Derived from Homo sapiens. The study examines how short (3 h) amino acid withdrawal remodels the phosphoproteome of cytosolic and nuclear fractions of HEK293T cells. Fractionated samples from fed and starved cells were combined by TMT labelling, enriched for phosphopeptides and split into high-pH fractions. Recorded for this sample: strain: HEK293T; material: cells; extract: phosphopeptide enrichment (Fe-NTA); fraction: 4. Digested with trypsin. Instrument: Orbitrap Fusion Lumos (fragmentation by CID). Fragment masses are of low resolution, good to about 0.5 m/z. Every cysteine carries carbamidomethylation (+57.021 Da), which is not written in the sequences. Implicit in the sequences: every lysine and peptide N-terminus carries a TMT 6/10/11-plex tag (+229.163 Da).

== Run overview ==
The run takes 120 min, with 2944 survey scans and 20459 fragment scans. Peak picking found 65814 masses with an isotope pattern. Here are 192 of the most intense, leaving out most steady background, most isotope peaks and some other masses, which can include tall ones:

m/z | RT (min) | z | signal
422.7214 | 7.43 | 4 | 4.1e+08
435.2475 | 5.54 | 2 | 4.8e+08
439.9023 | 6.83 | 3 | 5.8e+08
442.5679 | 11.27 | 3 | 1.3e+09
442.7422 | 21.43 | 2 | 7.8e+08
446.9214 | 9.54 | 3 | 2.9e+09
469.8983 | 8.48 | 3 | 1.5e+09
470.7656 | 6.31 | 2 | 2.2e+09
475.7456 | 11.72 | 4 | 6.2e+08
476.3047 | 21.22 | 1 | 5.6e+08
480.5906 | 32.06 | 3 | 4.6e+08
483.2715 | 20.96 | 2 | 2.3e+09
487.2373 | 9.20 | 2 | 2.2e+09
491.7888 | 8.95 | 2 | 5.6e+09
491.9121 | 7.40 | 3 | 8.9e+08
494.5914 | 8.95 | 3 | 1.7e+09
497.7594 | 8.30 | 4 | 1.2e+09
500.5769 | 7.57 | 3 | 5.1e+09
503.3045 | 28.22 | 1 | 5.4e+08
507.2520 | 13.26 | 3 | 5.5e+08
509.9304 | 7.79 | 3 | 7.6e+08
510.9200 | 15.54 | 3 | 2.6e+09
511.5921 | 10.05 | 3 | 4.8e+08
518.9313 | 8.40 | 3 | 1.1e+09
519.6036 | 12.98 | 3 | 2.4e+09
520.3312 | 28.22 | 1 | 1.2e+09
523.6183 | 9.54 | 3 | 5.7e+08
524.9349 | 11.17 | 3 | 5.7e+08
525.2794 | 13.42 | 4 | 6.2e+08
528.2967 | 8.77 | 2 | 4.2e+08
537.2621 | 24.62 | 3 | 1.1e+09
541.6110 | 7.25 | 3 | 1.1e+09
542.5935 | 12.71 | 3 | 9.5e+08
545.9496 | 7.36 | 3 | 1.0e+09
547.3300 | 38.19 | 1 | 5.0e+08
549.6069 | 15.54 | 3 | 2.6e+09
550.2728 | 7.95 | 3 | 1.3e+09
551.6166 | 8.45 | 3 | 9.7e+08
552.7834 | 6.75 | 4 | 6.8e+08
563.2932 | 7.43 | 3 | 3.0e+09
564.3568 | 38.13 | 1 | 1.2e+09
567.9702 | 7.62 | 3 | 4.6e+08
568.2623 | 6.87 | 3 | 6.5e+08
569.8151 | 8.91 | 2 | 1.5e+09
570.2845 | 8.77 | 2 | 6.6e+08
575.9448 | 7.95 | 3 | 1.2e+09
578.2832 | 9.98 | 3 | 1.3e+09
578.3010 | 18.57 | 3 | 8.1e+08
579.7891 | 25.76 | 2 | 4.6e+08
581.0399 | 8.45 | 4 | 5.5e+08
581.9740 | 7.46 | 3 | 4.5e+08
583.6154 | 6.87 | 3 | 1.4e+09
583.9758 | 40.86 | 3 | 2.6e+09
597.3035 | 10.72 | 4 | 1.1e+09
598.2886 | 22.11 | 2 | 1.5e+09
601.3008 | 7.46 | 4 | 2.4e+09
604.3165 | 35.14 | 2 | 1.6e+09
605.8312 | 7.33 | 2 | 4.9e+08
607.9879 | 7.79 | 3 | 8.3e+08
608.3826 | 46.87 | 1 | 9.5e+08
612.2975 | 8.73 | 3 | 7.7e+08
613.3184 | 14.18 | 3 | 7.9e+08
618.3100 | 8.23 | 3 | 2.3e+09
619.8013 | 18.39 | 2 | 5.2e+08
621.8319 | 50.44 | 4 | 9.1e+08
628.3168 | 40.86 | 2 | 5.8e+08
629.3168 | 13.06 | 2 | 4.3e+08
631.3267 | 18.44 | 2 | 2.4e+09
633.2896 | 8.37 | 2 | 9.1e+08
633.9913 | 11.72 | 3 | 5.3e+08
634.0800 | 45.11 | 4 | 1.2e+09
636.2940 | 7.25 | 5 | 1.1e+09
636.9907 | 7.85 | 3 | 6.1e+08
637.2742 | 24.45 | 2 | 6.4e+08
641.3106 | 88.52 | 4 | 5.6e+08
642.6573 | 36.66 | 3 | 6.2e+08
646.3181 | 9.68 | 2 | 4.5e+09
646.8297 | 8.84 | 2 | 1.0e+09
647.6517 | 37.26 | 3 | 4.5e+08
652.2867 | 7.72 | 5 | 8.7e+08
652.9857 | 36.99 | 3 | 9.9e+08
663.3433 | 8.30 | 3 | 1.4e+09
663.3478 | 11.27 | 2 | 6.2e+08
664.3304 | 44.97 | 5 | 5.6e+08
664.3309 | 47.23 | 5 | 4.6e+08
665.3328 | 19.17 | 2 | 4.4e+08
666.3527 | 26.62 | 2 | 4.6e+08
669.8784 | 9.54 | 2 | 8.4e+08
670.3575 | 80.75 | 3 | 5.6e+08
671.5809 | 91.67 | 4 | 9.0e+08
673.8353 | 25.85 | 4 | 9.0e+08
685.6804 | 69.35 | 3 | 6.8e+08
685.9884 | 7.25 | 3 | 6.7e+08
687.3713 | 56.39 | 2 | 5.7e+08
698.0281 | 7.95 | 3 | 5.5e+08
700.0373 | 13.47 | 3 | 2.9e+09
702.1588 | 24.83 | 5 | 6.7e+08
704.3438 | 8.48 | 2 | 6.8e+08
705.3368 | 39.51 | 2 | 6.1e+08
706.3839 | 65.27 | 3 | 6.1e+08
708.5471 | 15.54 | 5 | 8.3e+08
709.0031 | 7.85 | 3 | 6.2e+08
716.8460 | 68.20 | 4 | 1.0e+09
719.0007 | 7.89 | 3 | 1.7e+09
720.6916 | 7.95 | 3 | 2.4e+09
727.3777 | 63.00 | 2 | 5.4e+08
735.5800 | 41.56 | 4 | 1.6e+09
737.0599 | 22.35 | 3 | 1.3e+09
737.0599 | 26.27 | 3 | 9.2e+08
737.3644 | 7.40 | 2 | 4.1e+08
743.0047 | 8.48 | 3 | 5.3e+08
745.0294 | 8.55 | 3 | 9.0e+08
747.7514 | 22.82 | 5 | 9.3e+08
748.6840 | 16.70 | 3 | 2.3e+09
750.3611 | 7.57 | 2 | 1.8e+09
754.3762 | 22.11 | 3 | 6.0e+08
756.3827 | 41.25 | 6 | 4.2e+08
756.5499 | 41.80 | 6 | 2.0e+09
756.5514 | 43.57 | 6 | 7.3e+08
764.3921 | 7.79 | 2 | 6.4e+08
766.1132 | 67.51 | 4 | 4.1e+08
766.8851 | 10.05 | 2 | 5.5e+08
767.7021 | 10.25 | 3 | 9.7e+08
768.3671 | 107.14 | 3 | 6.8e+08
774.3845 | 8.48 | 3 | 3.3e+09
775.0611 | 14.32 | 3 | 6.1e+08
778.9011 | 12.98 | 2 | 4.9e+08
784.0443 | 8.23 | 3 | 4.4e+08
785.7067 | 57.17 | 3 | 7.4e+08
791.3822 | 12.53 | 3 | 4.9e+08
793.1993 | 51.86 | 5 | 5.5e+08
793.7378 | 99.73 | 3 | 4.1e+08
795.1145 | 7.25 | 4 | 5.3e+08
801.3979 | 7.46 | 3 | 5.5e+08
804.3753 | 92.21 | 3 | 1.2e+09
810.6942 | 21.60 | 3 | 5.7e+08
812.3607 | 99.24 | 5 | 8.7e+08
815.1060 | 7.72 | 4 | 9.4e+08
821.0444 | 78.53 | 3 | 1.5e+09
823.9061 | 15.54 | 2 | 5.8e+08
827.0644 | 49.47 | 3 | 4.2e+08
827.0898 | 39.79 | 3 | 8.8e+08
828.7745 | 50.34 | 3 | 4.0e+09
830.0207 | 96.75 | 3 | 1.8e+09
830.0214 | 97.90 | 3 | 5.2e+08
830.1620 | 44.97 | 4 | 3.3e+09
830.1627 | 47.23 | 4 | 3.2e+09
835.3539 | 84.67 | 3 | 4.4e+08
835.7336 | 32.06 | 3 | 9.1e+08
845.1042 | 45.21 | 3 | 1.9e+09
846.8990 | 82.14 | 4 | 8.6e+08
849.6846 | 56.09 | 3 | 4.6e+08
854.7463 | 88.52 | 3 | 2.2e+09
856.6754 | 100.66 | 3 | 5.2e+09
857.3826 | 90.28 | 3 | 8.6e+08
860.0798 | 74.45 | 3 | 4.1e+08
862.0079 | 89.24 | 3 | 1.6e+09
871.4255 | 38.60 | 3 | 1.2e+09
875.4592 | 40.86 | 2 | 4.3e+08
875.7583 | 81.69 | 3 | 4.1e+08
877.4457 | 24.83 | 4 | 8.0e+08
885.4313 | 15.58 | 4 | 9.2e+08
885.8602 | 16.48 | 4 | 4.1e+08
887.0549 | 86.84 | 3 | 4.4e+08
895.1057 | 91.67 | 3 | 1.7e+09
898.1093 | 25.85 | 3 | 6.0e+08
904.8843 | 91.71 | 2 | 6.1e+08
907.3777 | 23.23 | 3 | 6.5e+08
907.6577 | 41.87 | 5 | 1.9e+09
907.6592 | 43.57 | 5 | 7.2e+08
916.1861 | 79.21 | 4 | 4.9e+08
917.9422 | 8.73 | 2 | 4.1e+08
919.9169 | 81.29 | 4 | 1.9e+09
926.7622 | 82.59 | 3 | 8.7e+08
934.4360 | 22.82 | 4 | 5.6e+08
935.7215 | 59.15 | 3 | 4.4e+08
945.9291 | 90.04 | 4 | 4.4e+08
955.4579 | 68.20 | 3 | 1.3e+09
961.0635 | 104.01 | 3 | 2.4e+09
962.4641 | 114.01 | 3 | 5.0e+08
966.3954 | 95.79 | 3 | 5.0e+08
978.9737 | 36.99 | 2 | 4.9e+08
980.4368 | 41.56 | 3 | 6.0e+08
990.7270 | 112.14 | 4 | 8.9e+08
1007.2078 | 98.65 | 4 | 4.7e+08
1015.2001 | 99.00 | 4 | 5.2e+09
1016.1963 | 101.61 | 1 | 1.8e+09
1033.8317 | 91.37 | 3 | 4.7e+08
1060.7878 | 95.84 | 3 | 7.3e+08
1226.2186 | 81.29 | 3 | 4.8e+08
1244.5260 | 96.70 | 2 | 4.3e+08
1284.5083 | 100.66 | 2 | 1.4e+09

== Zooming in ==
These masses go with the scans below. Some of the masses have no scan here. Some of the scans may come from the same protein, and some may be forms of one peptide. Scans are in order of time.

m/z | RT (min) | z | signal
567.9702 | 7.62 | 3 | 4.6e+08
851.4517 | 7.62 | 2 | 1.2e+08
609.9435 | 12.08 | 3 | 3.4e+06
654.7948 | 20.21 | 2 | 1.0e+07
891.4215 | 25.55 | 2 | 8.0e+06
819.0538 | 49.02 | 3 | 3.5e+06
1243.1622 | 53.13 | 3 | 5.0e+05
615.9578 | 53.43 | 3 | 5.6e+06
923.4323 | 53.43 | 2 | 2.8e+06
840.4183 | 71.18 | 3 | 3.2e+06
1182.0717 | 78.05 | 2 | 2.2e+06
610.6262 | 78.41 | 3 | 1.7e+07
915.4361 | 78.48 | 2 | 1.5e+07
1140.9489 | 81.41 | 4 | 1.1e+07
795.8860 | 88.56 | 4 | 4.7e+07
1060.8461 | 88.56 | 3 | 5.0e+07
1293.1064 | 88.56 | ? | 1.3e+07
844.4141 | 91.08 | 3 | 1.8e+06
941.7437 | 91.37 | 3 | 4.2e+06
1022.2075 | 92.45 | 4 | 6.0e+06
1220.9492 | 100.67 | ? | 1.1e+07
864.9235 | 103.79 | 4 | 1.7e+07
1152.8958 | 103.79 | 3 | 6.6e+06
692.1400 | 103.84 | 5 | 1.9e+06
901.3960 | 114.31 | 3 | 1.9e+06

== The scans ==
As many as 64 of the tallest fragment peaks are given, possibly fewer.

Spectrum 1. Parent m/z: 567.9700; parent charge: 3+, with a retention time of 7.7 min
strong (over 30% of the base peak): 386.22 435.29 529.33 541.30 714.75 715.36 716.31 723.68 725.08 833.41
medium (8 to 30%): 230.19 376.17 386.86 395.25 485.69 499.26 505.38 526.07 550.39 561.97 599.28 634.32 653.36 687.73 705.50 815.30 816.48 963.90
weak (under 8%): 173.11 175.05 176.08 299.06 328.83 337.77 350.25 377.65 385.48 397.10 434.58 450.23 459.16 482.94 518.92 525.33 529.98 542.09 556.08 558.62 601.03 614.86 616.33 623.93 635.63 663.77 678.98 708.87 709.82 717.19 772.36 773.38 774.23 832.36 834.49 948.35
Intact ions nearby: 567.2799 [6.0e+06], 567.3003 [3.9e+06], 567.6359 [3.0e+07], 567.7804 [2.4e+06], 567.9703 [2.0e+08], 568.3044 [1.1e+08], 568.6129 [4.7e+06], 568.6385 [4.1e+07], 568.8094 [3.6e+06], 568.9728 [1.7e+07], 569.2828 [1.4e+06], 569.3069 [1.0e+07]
Best hit: S[Phospho]KDQAEEK
Confidence in the match: very high
Peak annotations: 328.83 b2-H3PO4++; 376.17 y1; 386.22 b3-H3PO4++; 397.10 b1; 435.29 b3++; 450.23 b4-H3PO4++; 485.69 b5-H3PO4++; 499.26 b4++; 505.38 y2; 526.07 b5-H2O++; 550.39 b6-H3PO4++; 561.97 precursor-H2O+++; 599.28 b6++; 614.86 b7-H3PO4++; 616.33 y3-H2O; 634.32 y3; 653.36 y7++; 705.50 y4; 833.41 y5; 834.49 y5 iso1; 948.35 y6

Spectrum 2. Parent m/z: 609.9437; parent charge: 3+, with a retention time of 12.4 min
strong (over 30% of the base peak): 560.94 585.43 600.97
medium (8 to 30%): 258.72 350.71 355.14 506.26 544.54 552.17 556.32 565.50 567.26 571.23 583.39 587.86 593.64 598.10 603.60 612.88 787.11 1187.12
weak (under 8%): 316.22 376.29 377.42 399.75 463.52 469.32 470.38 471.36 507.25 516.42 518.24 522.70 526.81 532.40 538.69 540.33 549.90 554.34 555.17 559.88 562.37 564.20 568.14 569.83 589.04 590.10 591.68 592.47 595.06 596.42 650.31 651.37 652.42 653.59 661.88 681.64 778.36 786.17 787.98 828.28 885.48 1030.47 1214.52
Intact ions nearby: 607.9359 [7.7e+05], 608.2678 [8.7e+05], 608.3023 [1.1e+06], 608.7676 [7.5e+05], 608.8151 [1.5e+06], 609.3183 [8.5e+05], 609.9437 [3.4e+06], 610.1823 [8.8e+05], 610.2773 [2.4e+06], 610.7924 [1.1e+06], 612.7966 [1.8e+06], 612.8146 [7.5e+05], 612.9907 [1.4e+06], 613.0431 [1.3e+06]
Best hit: FEPPQSDS[Phospho]DGQRR
Confidence in the match: high
Could also be: FEPPQS[Phospho]DSDGQRR - very low
Peak annotations, taking the likeliest candidate: 258.72 y4++; 350.71 y6-H3PO4++ or b4++; 399.75 y6++; 506.26 b2; 507.25 b2 iso1; 585.43 b3-H2O; 612.88 y11-H3PO4++; 661.88 y11++; 778.36 b12-H3PO4++; 1214.52 b9-H3PO4

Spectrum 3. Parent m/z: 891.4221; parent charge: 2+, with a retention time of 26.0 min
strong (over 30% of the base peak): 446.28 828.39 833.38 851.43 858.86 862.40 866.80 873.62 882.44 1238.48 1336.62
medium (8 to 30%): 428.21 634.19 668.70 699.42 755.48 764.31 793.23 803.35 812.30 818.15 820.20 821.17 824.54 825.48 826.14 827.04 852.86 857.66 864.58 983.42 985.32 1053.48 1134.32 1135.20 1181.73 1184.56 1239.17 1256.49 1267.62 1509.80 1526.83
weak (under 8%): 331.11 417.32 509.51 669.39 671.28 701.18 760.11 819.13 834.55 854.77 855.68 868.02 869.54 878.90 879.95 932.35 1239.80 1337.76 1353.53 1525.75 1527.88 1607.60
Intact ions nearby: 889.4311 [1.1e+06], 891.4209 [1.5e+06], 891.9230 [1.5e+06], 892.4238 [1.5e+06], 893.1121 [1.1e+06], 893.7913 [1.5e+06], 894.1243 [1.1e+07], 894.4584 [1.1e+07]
Best hit: TDGPVFHSNT[Phospho]LER
Confidence in the match: moderate
Could also be: TDGPVFHS[Phospho]NTLER - very low
Peak annotations, taking the likeliest candidate: 331.11 b1; 417.32 y3; 428.21 b2-H2O; 446.28 b2; 668.70 y11++; 671.28 a5; 699.42 b5; 701.18 y6-H3PO4; 755.48 b12-H3PO4++; 828.39 b6-H2O; 882.44 precursor-H2O++; 983.42 b7; 985.32 y8-H3PO4; 1181.73 y10-H3PO4; 1184.56 b9; 1238.48 y11-H3PO4; 1267.62 b10-H3PO4; 1336.62 y11; 1337.76 y11 iso1; 1353.53 y12-H3PO4; 1509.80 b12-H3PO4; 1607.60 b12

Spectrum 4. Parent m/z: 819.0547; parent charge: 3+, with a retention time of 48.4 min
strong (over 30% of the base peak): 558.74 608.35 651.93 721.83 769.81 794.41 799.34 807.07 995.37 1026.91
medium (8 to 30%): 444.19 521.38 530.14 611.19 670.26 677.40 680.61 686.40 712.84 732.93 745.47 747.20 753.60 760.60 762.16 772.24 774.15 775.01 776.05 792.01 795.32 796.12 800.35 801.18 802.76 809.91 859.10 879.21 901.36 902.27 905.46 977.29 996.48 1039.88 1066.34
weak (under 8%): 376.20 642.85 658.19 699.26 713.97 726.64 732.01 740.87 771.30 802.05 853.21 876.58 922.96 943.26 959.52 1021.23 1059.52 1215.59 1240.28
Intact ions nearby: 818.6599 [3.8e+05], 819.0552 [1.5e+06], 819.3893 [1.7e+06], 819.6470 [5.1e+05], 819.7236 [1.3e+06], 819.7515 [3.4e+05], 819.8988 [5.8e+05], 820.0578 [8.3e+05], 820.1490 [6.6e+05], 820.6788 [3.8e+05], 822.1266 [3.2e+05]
Best hit: LASTAVESAGVSSAPEGTS[Phospho]PGDR
Confidence in the match: high
Peak annotations: 444.19 y4; 558.74 b10++; 608.35 b11++; 611.19 y5; 642.85 b12-H2O++; 651.93 b12++; 670.26 y13++; 686.40 b13-H2O++; 721.83 b14-H2O++; 772.24 b6; 901.36 b7; 902.27 b7 iso1; 922.96 b18++; 977.29 y9-H2O; 995.37 y9; 996.48 y9 iso1; 1021.23 y21++; 1059.52 b9; 1066.34 y10; 1215.59 b11; 1240.28 y12

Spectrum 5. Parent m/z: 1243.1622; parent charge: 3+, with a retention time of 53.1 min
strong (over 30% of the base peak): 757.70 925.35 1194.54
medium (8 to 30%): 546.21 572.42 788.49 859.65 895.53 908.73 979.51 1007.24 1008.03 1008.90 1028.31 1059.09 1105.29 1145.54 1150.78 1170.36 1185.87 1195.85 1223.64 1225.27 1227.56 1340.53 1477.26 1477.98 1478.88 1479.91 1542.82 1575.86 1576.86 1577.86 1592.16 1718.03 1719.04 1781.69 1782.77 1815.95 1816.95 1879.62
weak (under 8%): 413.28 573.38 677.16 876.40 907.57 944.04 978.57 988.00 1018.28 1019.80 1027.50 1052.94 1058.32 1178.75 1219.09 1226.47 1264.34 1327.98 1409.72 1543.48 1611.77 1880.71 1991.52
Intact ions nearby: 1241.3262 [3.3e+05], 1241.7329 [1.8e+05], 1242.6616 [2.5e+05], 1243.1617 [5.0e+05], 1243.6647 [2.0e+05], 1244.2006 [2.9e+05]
Best hit: unknown

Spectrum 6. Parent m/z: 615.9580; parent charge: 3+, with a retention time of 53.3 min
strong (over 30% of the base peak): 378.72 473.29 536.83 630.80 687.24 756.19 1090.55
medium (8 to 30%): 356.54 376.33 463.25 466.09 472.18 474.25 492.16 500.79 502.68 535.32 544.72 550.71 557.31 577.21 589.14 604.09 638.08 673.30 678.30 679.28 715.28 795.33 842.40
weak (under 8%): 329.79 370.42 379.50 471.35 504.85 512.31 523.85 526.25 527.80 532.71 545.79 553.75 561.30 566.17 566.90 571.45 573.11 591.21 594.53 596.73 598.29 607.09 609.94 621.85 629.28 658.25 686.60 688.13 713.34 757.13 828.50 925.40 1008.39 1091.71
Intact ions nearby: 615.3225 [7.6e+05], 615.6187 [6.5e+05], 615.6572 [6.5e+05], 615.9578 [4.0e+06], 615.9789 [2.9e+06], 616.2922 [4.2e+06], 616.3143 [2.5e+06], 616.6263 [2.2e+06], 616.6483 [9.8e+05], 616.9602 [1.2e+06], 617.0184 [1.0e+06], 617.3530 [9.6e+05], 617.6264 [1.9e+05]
Best hit: LQLEETM[Oxidation]PS[Phospho]PYGR
Confidence in the match: very high
Peak annotations: 329.79 y6-H3PO4++; 378.72 y6++; 463.25 b6-H2O++; 471.35 b2; 472.18 b6++; 492.16 y4; 502.68 y8++; 536.83 b7-H2O++; 561.30 y5-H3PO4; 658.25 y6-H3PO4; 678.30 b9++; 713.34 b4; 756.19 y6; 757.13 y6 iso1; 842.40 b5; 1090.55 b7; 1091.71 b7 iso1

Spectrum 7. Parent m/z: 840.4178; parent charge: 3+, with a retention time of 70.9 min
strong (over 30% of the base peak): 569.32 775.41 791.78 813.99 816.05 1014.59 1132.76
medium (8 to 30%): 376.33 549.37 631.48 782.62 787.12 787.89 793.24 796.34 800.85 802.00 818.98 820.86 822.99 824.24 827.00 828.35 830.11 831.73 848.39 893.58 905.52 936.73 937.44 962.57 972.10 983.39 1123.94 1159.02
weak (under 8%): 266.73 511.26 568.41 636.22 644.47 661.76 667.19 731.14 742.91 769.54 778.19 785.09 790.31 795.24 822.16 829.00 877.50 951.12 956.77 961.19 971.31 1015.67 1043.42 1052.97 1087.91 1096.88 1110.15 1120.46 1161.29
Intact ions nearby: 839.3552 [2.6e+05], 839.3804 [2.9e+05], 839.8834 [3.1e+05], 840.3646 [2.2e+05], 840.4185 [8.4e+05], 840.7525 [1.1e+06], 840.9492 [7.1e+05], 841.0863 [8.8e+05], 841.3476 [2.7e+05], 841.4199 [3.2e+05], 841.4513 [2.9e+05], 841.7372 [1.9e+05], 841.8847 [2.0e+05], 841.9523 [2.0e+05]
Best hit: SYSS[Phospho]PDITQAIQEEEKR
Confidence in the match: low
Could also be: SYS[Phospho]SPDITQAIQEEEKR - very low; S[Phospho]YSSPDITQAIQEEEKR - very low
Peak annotations, taking the likeliest candidate: 266.73 y2++; 549.37 b3-H2O; 631.48 b10-H3PO4++; 644.47 y3-NH3; 731.14 y10++; 787.89 y11++; 790.31 y4; 791.78 b12-H2O++; 800.85 b12++; 848.39 b6-H3PO4; 893.58 y13++; 1052.97 y16-H3PO4++; 1123.94 b16-H3PO4++

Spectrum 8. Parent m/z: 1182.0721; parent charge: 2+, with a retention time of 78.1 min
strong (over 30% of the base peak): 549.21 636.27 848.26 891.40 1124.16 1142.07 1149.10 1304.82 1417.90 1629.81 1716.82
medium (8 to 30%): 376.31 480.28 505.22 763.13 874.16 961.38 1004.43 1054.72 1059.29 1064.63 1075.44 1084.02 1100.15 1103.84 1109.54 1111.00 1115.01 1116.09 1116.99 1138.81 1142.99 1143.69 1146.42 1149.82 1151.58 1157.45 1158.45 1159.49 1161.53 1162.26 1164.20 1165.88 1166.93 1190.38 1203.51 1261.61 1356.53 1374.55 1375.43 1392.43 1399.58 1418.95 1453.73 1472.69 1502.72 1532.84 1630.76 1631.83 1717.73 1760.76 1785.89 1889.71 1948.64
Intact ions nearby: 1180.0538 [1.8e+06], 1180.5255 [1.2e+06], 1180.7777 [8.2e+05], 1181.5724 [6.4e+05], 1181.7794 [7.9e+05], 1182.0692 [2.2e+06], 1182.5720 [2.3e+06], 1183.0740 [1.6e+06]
Best hit: SYSS[Phospho]PDITQAIQEEEK
Confidence in the match: low
Could also be: SYS[Phospho]SPDITQAIQEEEK - very low; S[Phospho]YSSPDITQAIQEEEK - very low
Peak annotations, taking the likeliest candidate: 376.31 y1; 480.28 b2; 505.22 y2; 549.21 b3-H2O; 636.27 b4-H3PO4; 763.13 y4; 848.26 b6-H3PO4; 891.40 y5; 961.38 b7-H3PO4; 1004.43 y6; 1059.29 b7; 1075.44 y7; 1190.38 b9-H3PO4; 1203.51 y8; 1261.61 b10-H3PO4; 1304.82 y9; 1374.55 b11-H3PO4; 1375.43 b11-H3PO4 iso1; 1417.90 y10; 1418.95 y10 iso1; 1472.69 b11; 1502.72 b12-H3PO4; 1532.84 y11; 1629.81 y12; 1630.76 y12 iso1; 1760.76 b14-H3PO4; 1785.89 y14-H3PO4; 1889.71 b15-H3PO4

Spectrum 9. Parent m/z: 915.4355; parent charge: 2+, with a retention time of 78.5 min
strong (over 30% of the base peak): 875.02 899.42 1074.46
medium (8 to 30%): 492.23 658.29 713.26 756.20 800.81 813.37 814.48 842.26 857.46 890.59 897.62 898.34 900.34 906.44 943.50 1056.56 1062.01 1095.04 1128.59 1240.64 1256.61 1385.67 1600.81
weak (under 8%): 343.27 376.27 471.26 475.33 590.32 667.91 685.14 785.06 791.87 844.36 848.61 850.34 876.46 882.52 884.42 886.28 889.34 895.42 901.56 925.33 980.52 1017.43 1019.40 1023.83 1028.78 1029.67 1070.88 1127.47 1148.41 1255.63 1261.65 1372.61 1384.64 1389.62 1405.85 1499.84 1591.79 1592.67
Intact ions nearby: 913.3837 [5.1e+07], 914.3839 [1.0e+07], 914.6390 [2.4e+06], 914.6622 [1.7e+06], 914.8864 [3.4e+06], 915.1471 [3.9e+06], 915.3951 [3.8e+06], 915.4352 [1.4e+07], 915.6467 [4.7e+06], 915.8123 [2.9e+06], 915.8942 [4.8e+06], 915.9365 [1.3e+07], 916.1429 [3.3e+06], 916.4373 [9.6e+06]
Compared with scan 6, this peptide measures about 16.00 Da lighter. Shared peaks include scan 6's b2, b4, b5, y4 and y6. Moved by the same mass: scan 6's b7 to 1074.46.
Best hit: LQLEETMPS[Phospho]PYGR
Confidence in the match: very high
Peak annotations: 343.27 b1; 471.26 b2; 492.23 y4; 658.29 y6-H3PO4; 713.26 b4; 756.20 y6; 842.26 b5; 906.44 precursor-H2O++; 925.33 b6-H2O; 943.50 b6; 1019.40 y9-H3PO4; 1056.56 b7-H2O; 1074.46 b7; 1148.41 y10-H3PO4; 1240.64 b9-H3PO4; 1261.65 y11-H3PO4; 1389.62 y12-H3PO4

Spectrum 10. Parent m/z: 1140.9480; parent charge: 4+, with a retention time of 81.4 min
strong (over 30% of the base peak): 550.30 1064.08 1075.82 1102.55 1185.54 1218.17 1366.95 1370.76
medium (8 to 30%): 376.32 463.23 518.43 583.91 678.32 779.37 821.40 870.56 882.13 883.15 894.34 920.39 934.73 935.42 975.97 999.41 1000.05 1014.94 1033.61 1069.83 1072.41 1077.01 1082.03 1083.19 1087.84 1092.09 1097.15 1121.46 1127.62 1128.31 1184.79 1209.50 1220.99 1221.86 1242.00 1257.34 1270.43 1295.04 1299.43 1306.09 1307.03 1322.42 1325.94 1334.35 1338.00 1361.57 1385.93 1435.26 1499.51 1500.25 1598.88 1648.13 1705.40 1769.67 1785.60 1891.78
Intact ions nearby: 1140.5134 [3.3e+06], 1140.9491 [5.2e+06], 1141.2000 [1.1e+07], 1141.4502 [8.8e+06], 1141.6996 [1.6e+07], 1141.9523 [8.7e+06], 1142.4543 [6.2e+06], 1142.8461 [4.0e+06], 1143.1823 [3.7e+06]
Best hit: WELFDQHEES[Phospho]EEEENQNQEEES[Phospho]EDEEDTQSSK
Confidence in the match: very high
Peak annotations: 376.32 y1; 463.23 y2; 550.30 y3; 678.32 y4; 779.37 y5; 821.40 b11-H3PO4++; 870.56 b11++; 894.34 y6; 920.39 b5; 975.97 y14++; 999.41 b13++; 1014.94 b14-H3PO4++; 1064.08 b14++; 1097.15 y16++; 1184.79 b16++; 1185.54 b7; 1218.17 y18++; 1242.00 b17++; 1257.34 b18-H3PO4++; 1306.09 b18++; 1361.57 b19-H2O++; 1370.76 b19++; 1385.93 b20-H3PO4++; 1435.26 b20++; 1499.51 b21++; 1598.88 b23-H3PO4++; 1705.40 b24++; 1769.67 b25++; 1785.60 b26-H3PO4++; 1891.78 b27++

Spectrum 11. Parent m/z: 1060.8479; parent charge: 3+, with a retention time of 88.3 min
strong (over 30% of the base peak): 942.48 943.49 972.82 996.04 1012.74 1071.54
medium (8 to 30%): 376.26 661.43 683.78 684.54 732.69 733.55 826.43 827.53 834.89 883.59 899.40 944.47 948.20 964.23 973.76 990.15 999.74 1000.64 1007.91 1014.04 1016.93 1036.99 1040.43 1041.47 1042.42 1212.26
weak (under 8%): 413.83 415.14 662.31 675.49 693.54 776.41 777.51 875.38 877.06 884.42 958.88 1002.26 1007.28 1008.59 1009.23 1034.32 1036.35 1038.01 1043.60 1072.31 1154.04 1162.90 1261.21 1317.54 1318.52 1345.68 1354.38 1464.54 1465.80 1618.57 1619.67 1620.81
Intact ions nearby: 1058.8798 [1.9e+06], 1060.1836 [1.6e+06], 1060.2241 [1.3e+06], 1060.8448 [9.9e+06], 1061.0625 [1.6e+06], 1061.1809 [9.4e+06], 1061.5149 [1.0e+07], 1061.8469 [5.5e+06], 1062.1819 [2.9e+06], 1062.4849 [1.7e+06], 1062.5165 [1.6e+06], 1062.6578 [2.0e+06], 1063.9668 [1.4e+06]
Best hit: VKAS[Phospho]PITNDGEDEFVPS[Phospho]DGLDK
Confidence in the match: high
Could also be: VKASPIT[Phospho]NDGEDEFVPS[Phospho]DGLDK - very low
Peak annotations, taking the likeliest candidate: 376.26 y1; 413.83 b4-H3PO4++; 661.43 y4; 662.31 y4 iso1; 675.49 b8++; 683.78 b9-H3PO4++; 776.41 y5; 826.43 b11++ or b4-H3PO4; 834.89 b12-H3PO4++; 883.59 b12++; 899.40 b13-H3PO4++; 942.48 y7-H3PO4; 948.20 b13++; 972.82 b14-H3PO4++; 1012.74 b14-H2O++; 1040.43 y7; 1041.47 y8-H3PO4; 1042.42 y8-H3PO4 iso1; 1154.04 b17-H3PO4++; 1317.54 y10-H3PO4; 1318.52 y10-H3PO4 iso1; 1345.68 b20++; 1354.38 b21-H3PO4++

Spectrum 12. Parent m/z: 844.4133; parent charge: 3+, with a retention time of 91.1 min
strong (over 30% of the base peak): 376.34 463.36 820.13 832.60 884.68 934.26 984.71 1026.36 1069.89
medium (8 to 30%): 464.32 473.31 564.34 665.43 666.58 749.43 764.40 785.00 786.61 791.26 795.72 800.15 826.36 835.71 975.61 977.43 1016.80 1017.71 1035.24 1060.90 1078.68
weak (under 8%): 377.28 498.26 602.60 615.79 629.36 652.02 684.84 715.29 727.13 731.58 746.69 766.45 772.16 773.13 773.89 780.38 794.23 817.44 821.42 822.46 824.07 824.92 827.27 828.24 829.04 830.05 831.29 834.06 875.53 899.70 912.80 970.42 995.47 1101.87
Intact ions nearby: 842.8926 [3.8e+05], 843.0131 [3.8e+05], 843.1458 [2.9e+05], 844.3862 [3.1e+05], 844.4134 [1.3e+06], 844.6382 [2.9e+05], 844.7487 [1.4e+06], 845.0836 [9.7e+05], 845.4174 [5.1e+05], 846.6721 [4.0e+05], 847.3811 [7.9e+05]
Best hit: WEAVDES[Phospho]ELEAQAVTTSK
Confidence in the match: very high
Peak annotations: 376.34 y1; 377.28 y1 iso1; 463.36 y2; 464.32 y2 iso1; 564.34 y3; 665.43 y4; 666.58 y4 iso1; 684.84 b9++; 749.43 b10++; 764.40 y5; 785.00 b11++; 800.15 b12-H3PO4++; 835.71 b13-H3PO4++ or y6; 884.68 b13++; 934.26 b14++; 975.61 b15-H2O++; 984.71 b15++; 1017.71 y8-NH3; 1035.24 b16++; 1078.68 b17++

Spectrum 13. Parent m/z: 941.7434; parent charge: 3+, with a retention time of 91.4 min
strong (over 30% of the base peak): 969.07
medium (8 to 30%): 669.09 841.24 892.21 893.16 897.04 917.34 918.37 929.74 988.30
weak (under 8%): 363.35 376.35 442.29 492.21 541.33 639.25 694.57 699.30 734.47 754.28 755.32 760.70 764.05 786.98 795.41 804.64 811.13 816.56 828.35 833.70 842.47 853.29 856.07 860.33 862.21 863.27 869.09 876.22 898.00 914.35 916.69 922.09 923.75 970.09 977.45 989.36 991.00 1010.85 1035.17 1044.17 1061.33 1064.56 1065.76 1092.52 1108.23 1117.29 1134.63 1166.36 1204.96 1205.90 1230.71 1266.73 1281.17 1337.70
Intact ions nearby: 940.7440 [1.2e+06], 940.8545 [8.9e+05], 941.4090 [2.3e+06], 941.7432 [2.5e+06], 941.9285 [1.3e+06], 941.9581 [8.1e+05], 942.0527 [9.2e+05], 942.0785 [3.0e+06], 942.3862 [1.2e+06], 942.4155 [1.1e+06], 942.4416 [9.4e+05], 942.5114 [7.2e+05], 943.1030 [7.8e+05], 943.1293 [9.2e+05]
Best hit: LVVGTYDSSNAS[Phospho]DSEFSDFETSR as its M+1 isotope
Confidence in the match: moderate
Could also be: LVVGTYDSSNASDS[Phospho]EFSDFETSR as its M+1 isotope - very low; LVVGTYDSS[Phospho]NASDSEFSDFETSR as its M+1 isotope - very low
Peak annotations, taking the likeliest candidate: 442.29 b2; 492.21 y4; 541.33 b3; 639.25 y5; 669.09 b11++; 699.30 b5; 754.28 y6; 755.32 y6 iso1; 841.24 y7; 853.29 b14++; 977.45 b7; 988.30 y8; 989.36 y8 iso1; 1064.56 b8

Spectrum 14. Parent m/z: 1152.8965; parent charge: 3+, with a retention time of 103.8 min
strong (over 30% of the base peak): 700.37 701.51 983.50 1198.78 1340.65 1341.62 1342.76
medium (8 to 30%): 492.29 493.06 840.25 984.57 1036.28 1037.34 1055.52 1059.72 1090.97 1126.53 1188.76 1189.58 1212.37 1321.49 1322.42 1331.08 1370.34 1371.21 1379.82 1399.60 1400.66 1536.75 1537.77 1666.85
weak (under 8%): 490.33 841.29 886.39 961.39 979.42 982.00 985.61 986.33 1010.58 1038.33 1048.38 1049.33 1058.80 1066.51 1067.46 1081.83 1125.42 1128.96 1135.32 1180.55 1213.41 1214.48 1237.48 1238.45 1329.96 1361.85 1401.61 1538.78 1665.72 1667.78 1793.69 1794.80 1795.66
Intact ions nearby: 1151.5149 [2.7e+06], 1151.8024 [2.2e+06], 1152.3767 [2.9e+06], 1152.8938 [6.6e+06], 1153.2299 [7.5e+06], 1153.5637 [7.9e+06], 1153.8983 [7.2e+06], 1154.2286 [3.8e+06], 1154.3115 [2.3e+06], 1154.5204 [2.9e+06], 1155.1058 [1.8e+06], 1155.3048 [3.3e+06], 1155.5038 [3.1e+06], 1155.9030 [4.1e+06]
Best hit: VEFDEEFSGAPVEGAGEEALT[Phospho]PSVPINK
Confidence in the match: high
Peak annotations: 490.33 y2; 492.29 y7++; 700.37 y4; 701.51 y4 iso1; 886.39 y6; 983.50 y7; 984.57 y7 iso1; 1066.51 y8-H3PO4; 1090.97 b19++; 1125.42 b7; 1188.76 b21-H3PO4++; 1212.37 b8; 1213.41 b8 iso1; 1340.65 b10; 1341.62 b10 iso1; 1370.34 b24-H2O++; 1379.82 y11-H3PO4; 1536.75 b12; 1537.77 b12 iso1; 1665.72 b13; 1793.69 b15; 1794.80 b15 iso1

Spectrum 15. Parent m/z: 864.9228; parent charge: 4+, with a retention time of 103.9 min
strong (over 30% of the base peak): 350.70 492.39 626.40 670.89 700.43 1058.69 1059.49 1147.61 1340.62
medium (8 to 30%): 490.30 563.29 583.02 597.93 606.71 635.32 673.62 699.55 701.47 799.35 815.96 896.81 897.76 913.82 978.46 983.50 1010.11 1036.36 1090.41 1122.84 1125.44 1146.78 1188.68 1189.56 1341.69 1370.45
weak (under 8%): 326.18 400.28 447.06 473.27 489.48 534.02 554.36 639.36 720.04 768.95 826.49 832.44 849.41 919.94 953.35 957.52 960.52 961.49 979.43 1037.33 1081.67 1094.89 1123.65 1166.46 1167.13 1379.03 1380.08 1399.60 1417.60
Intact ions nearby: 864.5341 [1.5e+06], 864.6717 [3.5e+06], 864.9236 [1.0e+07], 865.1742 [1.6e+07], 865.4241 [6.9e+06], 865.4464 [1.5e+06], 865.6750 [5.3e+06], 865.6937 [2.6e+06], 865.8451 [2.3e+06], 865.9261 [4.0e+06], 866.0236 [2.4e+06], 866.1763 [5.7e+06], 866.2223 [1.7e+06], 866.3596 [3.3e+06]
Same neutral mass as scan 14, at another charge and at about the same time. Shared peaks include that scan's b7, b10, y2, y4, y7 and y7++.
Best hit: VEFDEEFSGAPVEGAGEEALT[Phospho]PSVPINK
Confidence in the match: very high
Peak annotations: 350.70 y4++; 400.28 y5++; 473.27 y2-NH3; 490.30 y2; 492.39 y7++; 534.02 y8-H3PO4++; 563.29 b7++; 583.02 y8++; 635.32 b9++; 639.36 y9++; 670.89 b10++; 700.43 y4; 701.47 y4 iso1; 799.35 y5; 849.41 b5; 896.81 y15++; 960.52 b6-H2O; 978.46 b6; 979.43 b6 iso1; 983.50 y7; 1010.11 y18-H3PO4++; 1059.49 y18++; 1081.67 b19-H2O++; 1090.41 b19++; 1094.89 y19++; 1122.84 y20++; 1125.44 b7; 1166.46 y21++; 1188.68 b21-H3PO4++; 1340.62 b10; 1341.69 b10 iso1; 1370.45 b24-H2O++

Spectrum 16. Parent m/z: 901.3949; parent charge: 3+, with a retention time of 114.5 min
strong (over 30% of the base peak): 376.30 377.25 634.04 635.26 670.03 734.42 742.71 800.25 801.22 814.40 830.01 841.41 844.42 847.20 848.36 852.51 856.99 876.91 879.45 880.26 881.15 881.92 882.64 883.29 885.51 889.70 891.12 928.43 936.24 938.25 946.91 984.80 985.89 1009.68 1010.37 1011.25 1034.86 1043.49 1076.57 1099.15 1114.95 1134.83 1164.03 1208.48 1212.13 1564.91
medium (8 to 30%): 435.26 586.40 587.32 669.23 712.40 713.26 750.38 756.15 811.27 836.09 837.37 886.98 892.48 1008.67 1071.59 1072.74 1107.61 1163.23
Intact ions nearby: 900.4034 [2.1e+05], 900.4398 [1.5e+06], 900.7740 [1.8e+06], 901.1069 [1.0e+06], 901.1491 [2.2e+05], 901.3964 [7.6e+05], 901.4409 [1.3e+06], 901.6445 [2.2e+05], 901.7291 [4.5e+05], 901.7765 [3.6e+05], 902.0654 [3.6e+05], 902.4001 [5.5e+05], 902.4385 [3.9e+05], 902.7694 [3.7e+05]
Best hit: FLGS[Phospho]DLES[Phospho]EDDEELVEAFLR
Confidence in the match: high
Peak annotations: 435.26 y3; 635.26 y5; 734.42 y6; 750.38 b11-H3PO4++; 811.27 b5-H2O; 844.42 b6-H3PO4; 847.20 y7; 848.36 y7 iso1; 879.45 b13-H3PO4++; 881.15 y14++; 928.43 b13++; 984.80 b14++; 1034.86 b15++; 1071.59 b7; 1099.15 b16++; 1134.83 b17++; 1163.23 y19++; 1208.48 b18++

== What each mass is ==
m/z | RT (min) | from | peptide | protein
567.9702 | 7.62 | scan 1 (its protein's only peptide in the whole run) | S[Phospho]KDQAEEK | SRSF4 (rests on one peptide)
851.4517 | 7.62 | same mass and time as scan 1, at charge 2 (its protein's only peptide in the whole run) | S[Phospho]KDQAEEK | SRSF4 (rests on one peptide)
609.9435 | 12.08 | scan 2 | FEPPQSDS[Phospho]DGQRR (site uncertain) | U2SURP
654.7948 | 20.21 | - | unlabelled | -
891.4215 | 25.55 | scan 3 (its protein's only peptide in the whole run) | TDGPVFHSNT[Phospho]LER (site uncertain) | AMOT (rests on one peptide)
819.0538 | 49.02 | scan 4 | LASTAVESAGVSSAPEGTS[Phospho]PGDR | CCDC8
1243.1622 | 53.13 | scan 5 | unlabelled | -
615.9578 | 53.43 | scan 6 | LQLEETM[Oxidation]PS[Phospho]PYGR | TOP2B
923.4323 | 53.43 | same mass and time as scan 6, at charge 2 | LQLEETM[Oxidation]PS[Phospho]PYGR | TOP2B
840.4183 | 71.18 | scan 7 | SYSS[Phospho]PDITQAIQEEEKR (site uncertain) | USP8
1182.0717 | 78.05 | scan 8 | SYSS[Phospho]PDITQAIQEEEK (site uncertain) | USP8
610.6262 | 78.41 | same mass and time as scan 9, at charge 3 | LQLEETMPS[Phospho]PYGR | TOP2B
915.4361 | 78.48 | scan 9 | LQLEETMPS[Phospho]PYGR | TOP2B
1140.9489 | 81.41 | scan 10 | WELFDQHEES[Phospho]EEEENQNQEEES[Phospho]EDEEDTQSSK | U2SURP
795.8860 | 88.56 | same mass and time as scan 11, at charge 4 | VKAS[Phospho]PITNDGEDEFVPS[Phospho]DGLDK (site uncertain) | TOP2B
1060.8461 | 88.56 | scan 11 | VKAS[Phospho]PITNDGEDEFVPS[Phospho]DGLDK (site uncertain) | TOP2B
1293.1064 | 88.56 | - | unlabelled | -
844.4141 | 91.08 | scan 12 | WEAVDES[Phospho]ELEAQAVTTSK | U2SURP
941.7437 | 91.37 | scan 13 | LVVGTYDSSNAS[Phospho]DSEFSDFETSR as its M+1 isotope (site uncertain) | CCDC8
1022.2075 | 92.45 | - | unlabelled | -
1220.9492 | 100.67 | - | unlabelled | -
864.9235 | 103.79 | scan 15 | VEFDEEFSGAPVEGAGEEALT[Phospho]PSVPINK | TOP2B
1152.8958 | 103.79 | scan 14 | VEFDEEFSGAPVEGAGEEALT[Phospho]PSVPINK | TOP2B
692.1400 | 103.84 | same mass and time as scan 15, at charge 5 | VEFDEEFSGAPVEGAGEEALT[Phospho]PSVPINK | TOP2B
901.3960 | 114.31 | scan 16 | FLGS[Phospho]DLES[Phospho]EDDEELVEAFLR | CCDC8

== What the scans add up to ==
- Scans 2, 10 and 12: 3 peptides of U2 snRNP-associated SURP motif-containing protein (U2SURP, O15042). These scans cover residues 231-243 and 761-810 of its 1029 residues.
- Scans 4, 13 and 16: 3 peptides of Coiled-coil domain-containing protein 8 (CCDC8, Q9H0W5). These scans cover residues 92-114, 139-158 and 226-248 of its 538 residues.
- Scans 6, 9, 11, 14 and 15: 3 peptides of DNA topoisomerase 2-beta (TOP2B, Q02880). These scans cover residues 1228-1240, 1272-1299 and 1397-1418 of its 1626 residues.
- Scans 7 and 8: 2 peptides of Ubiquitin carboxyl-terminal hydrolase 8 (USP8, P40818). These scans cover residues 716-732 of its 1118 residues.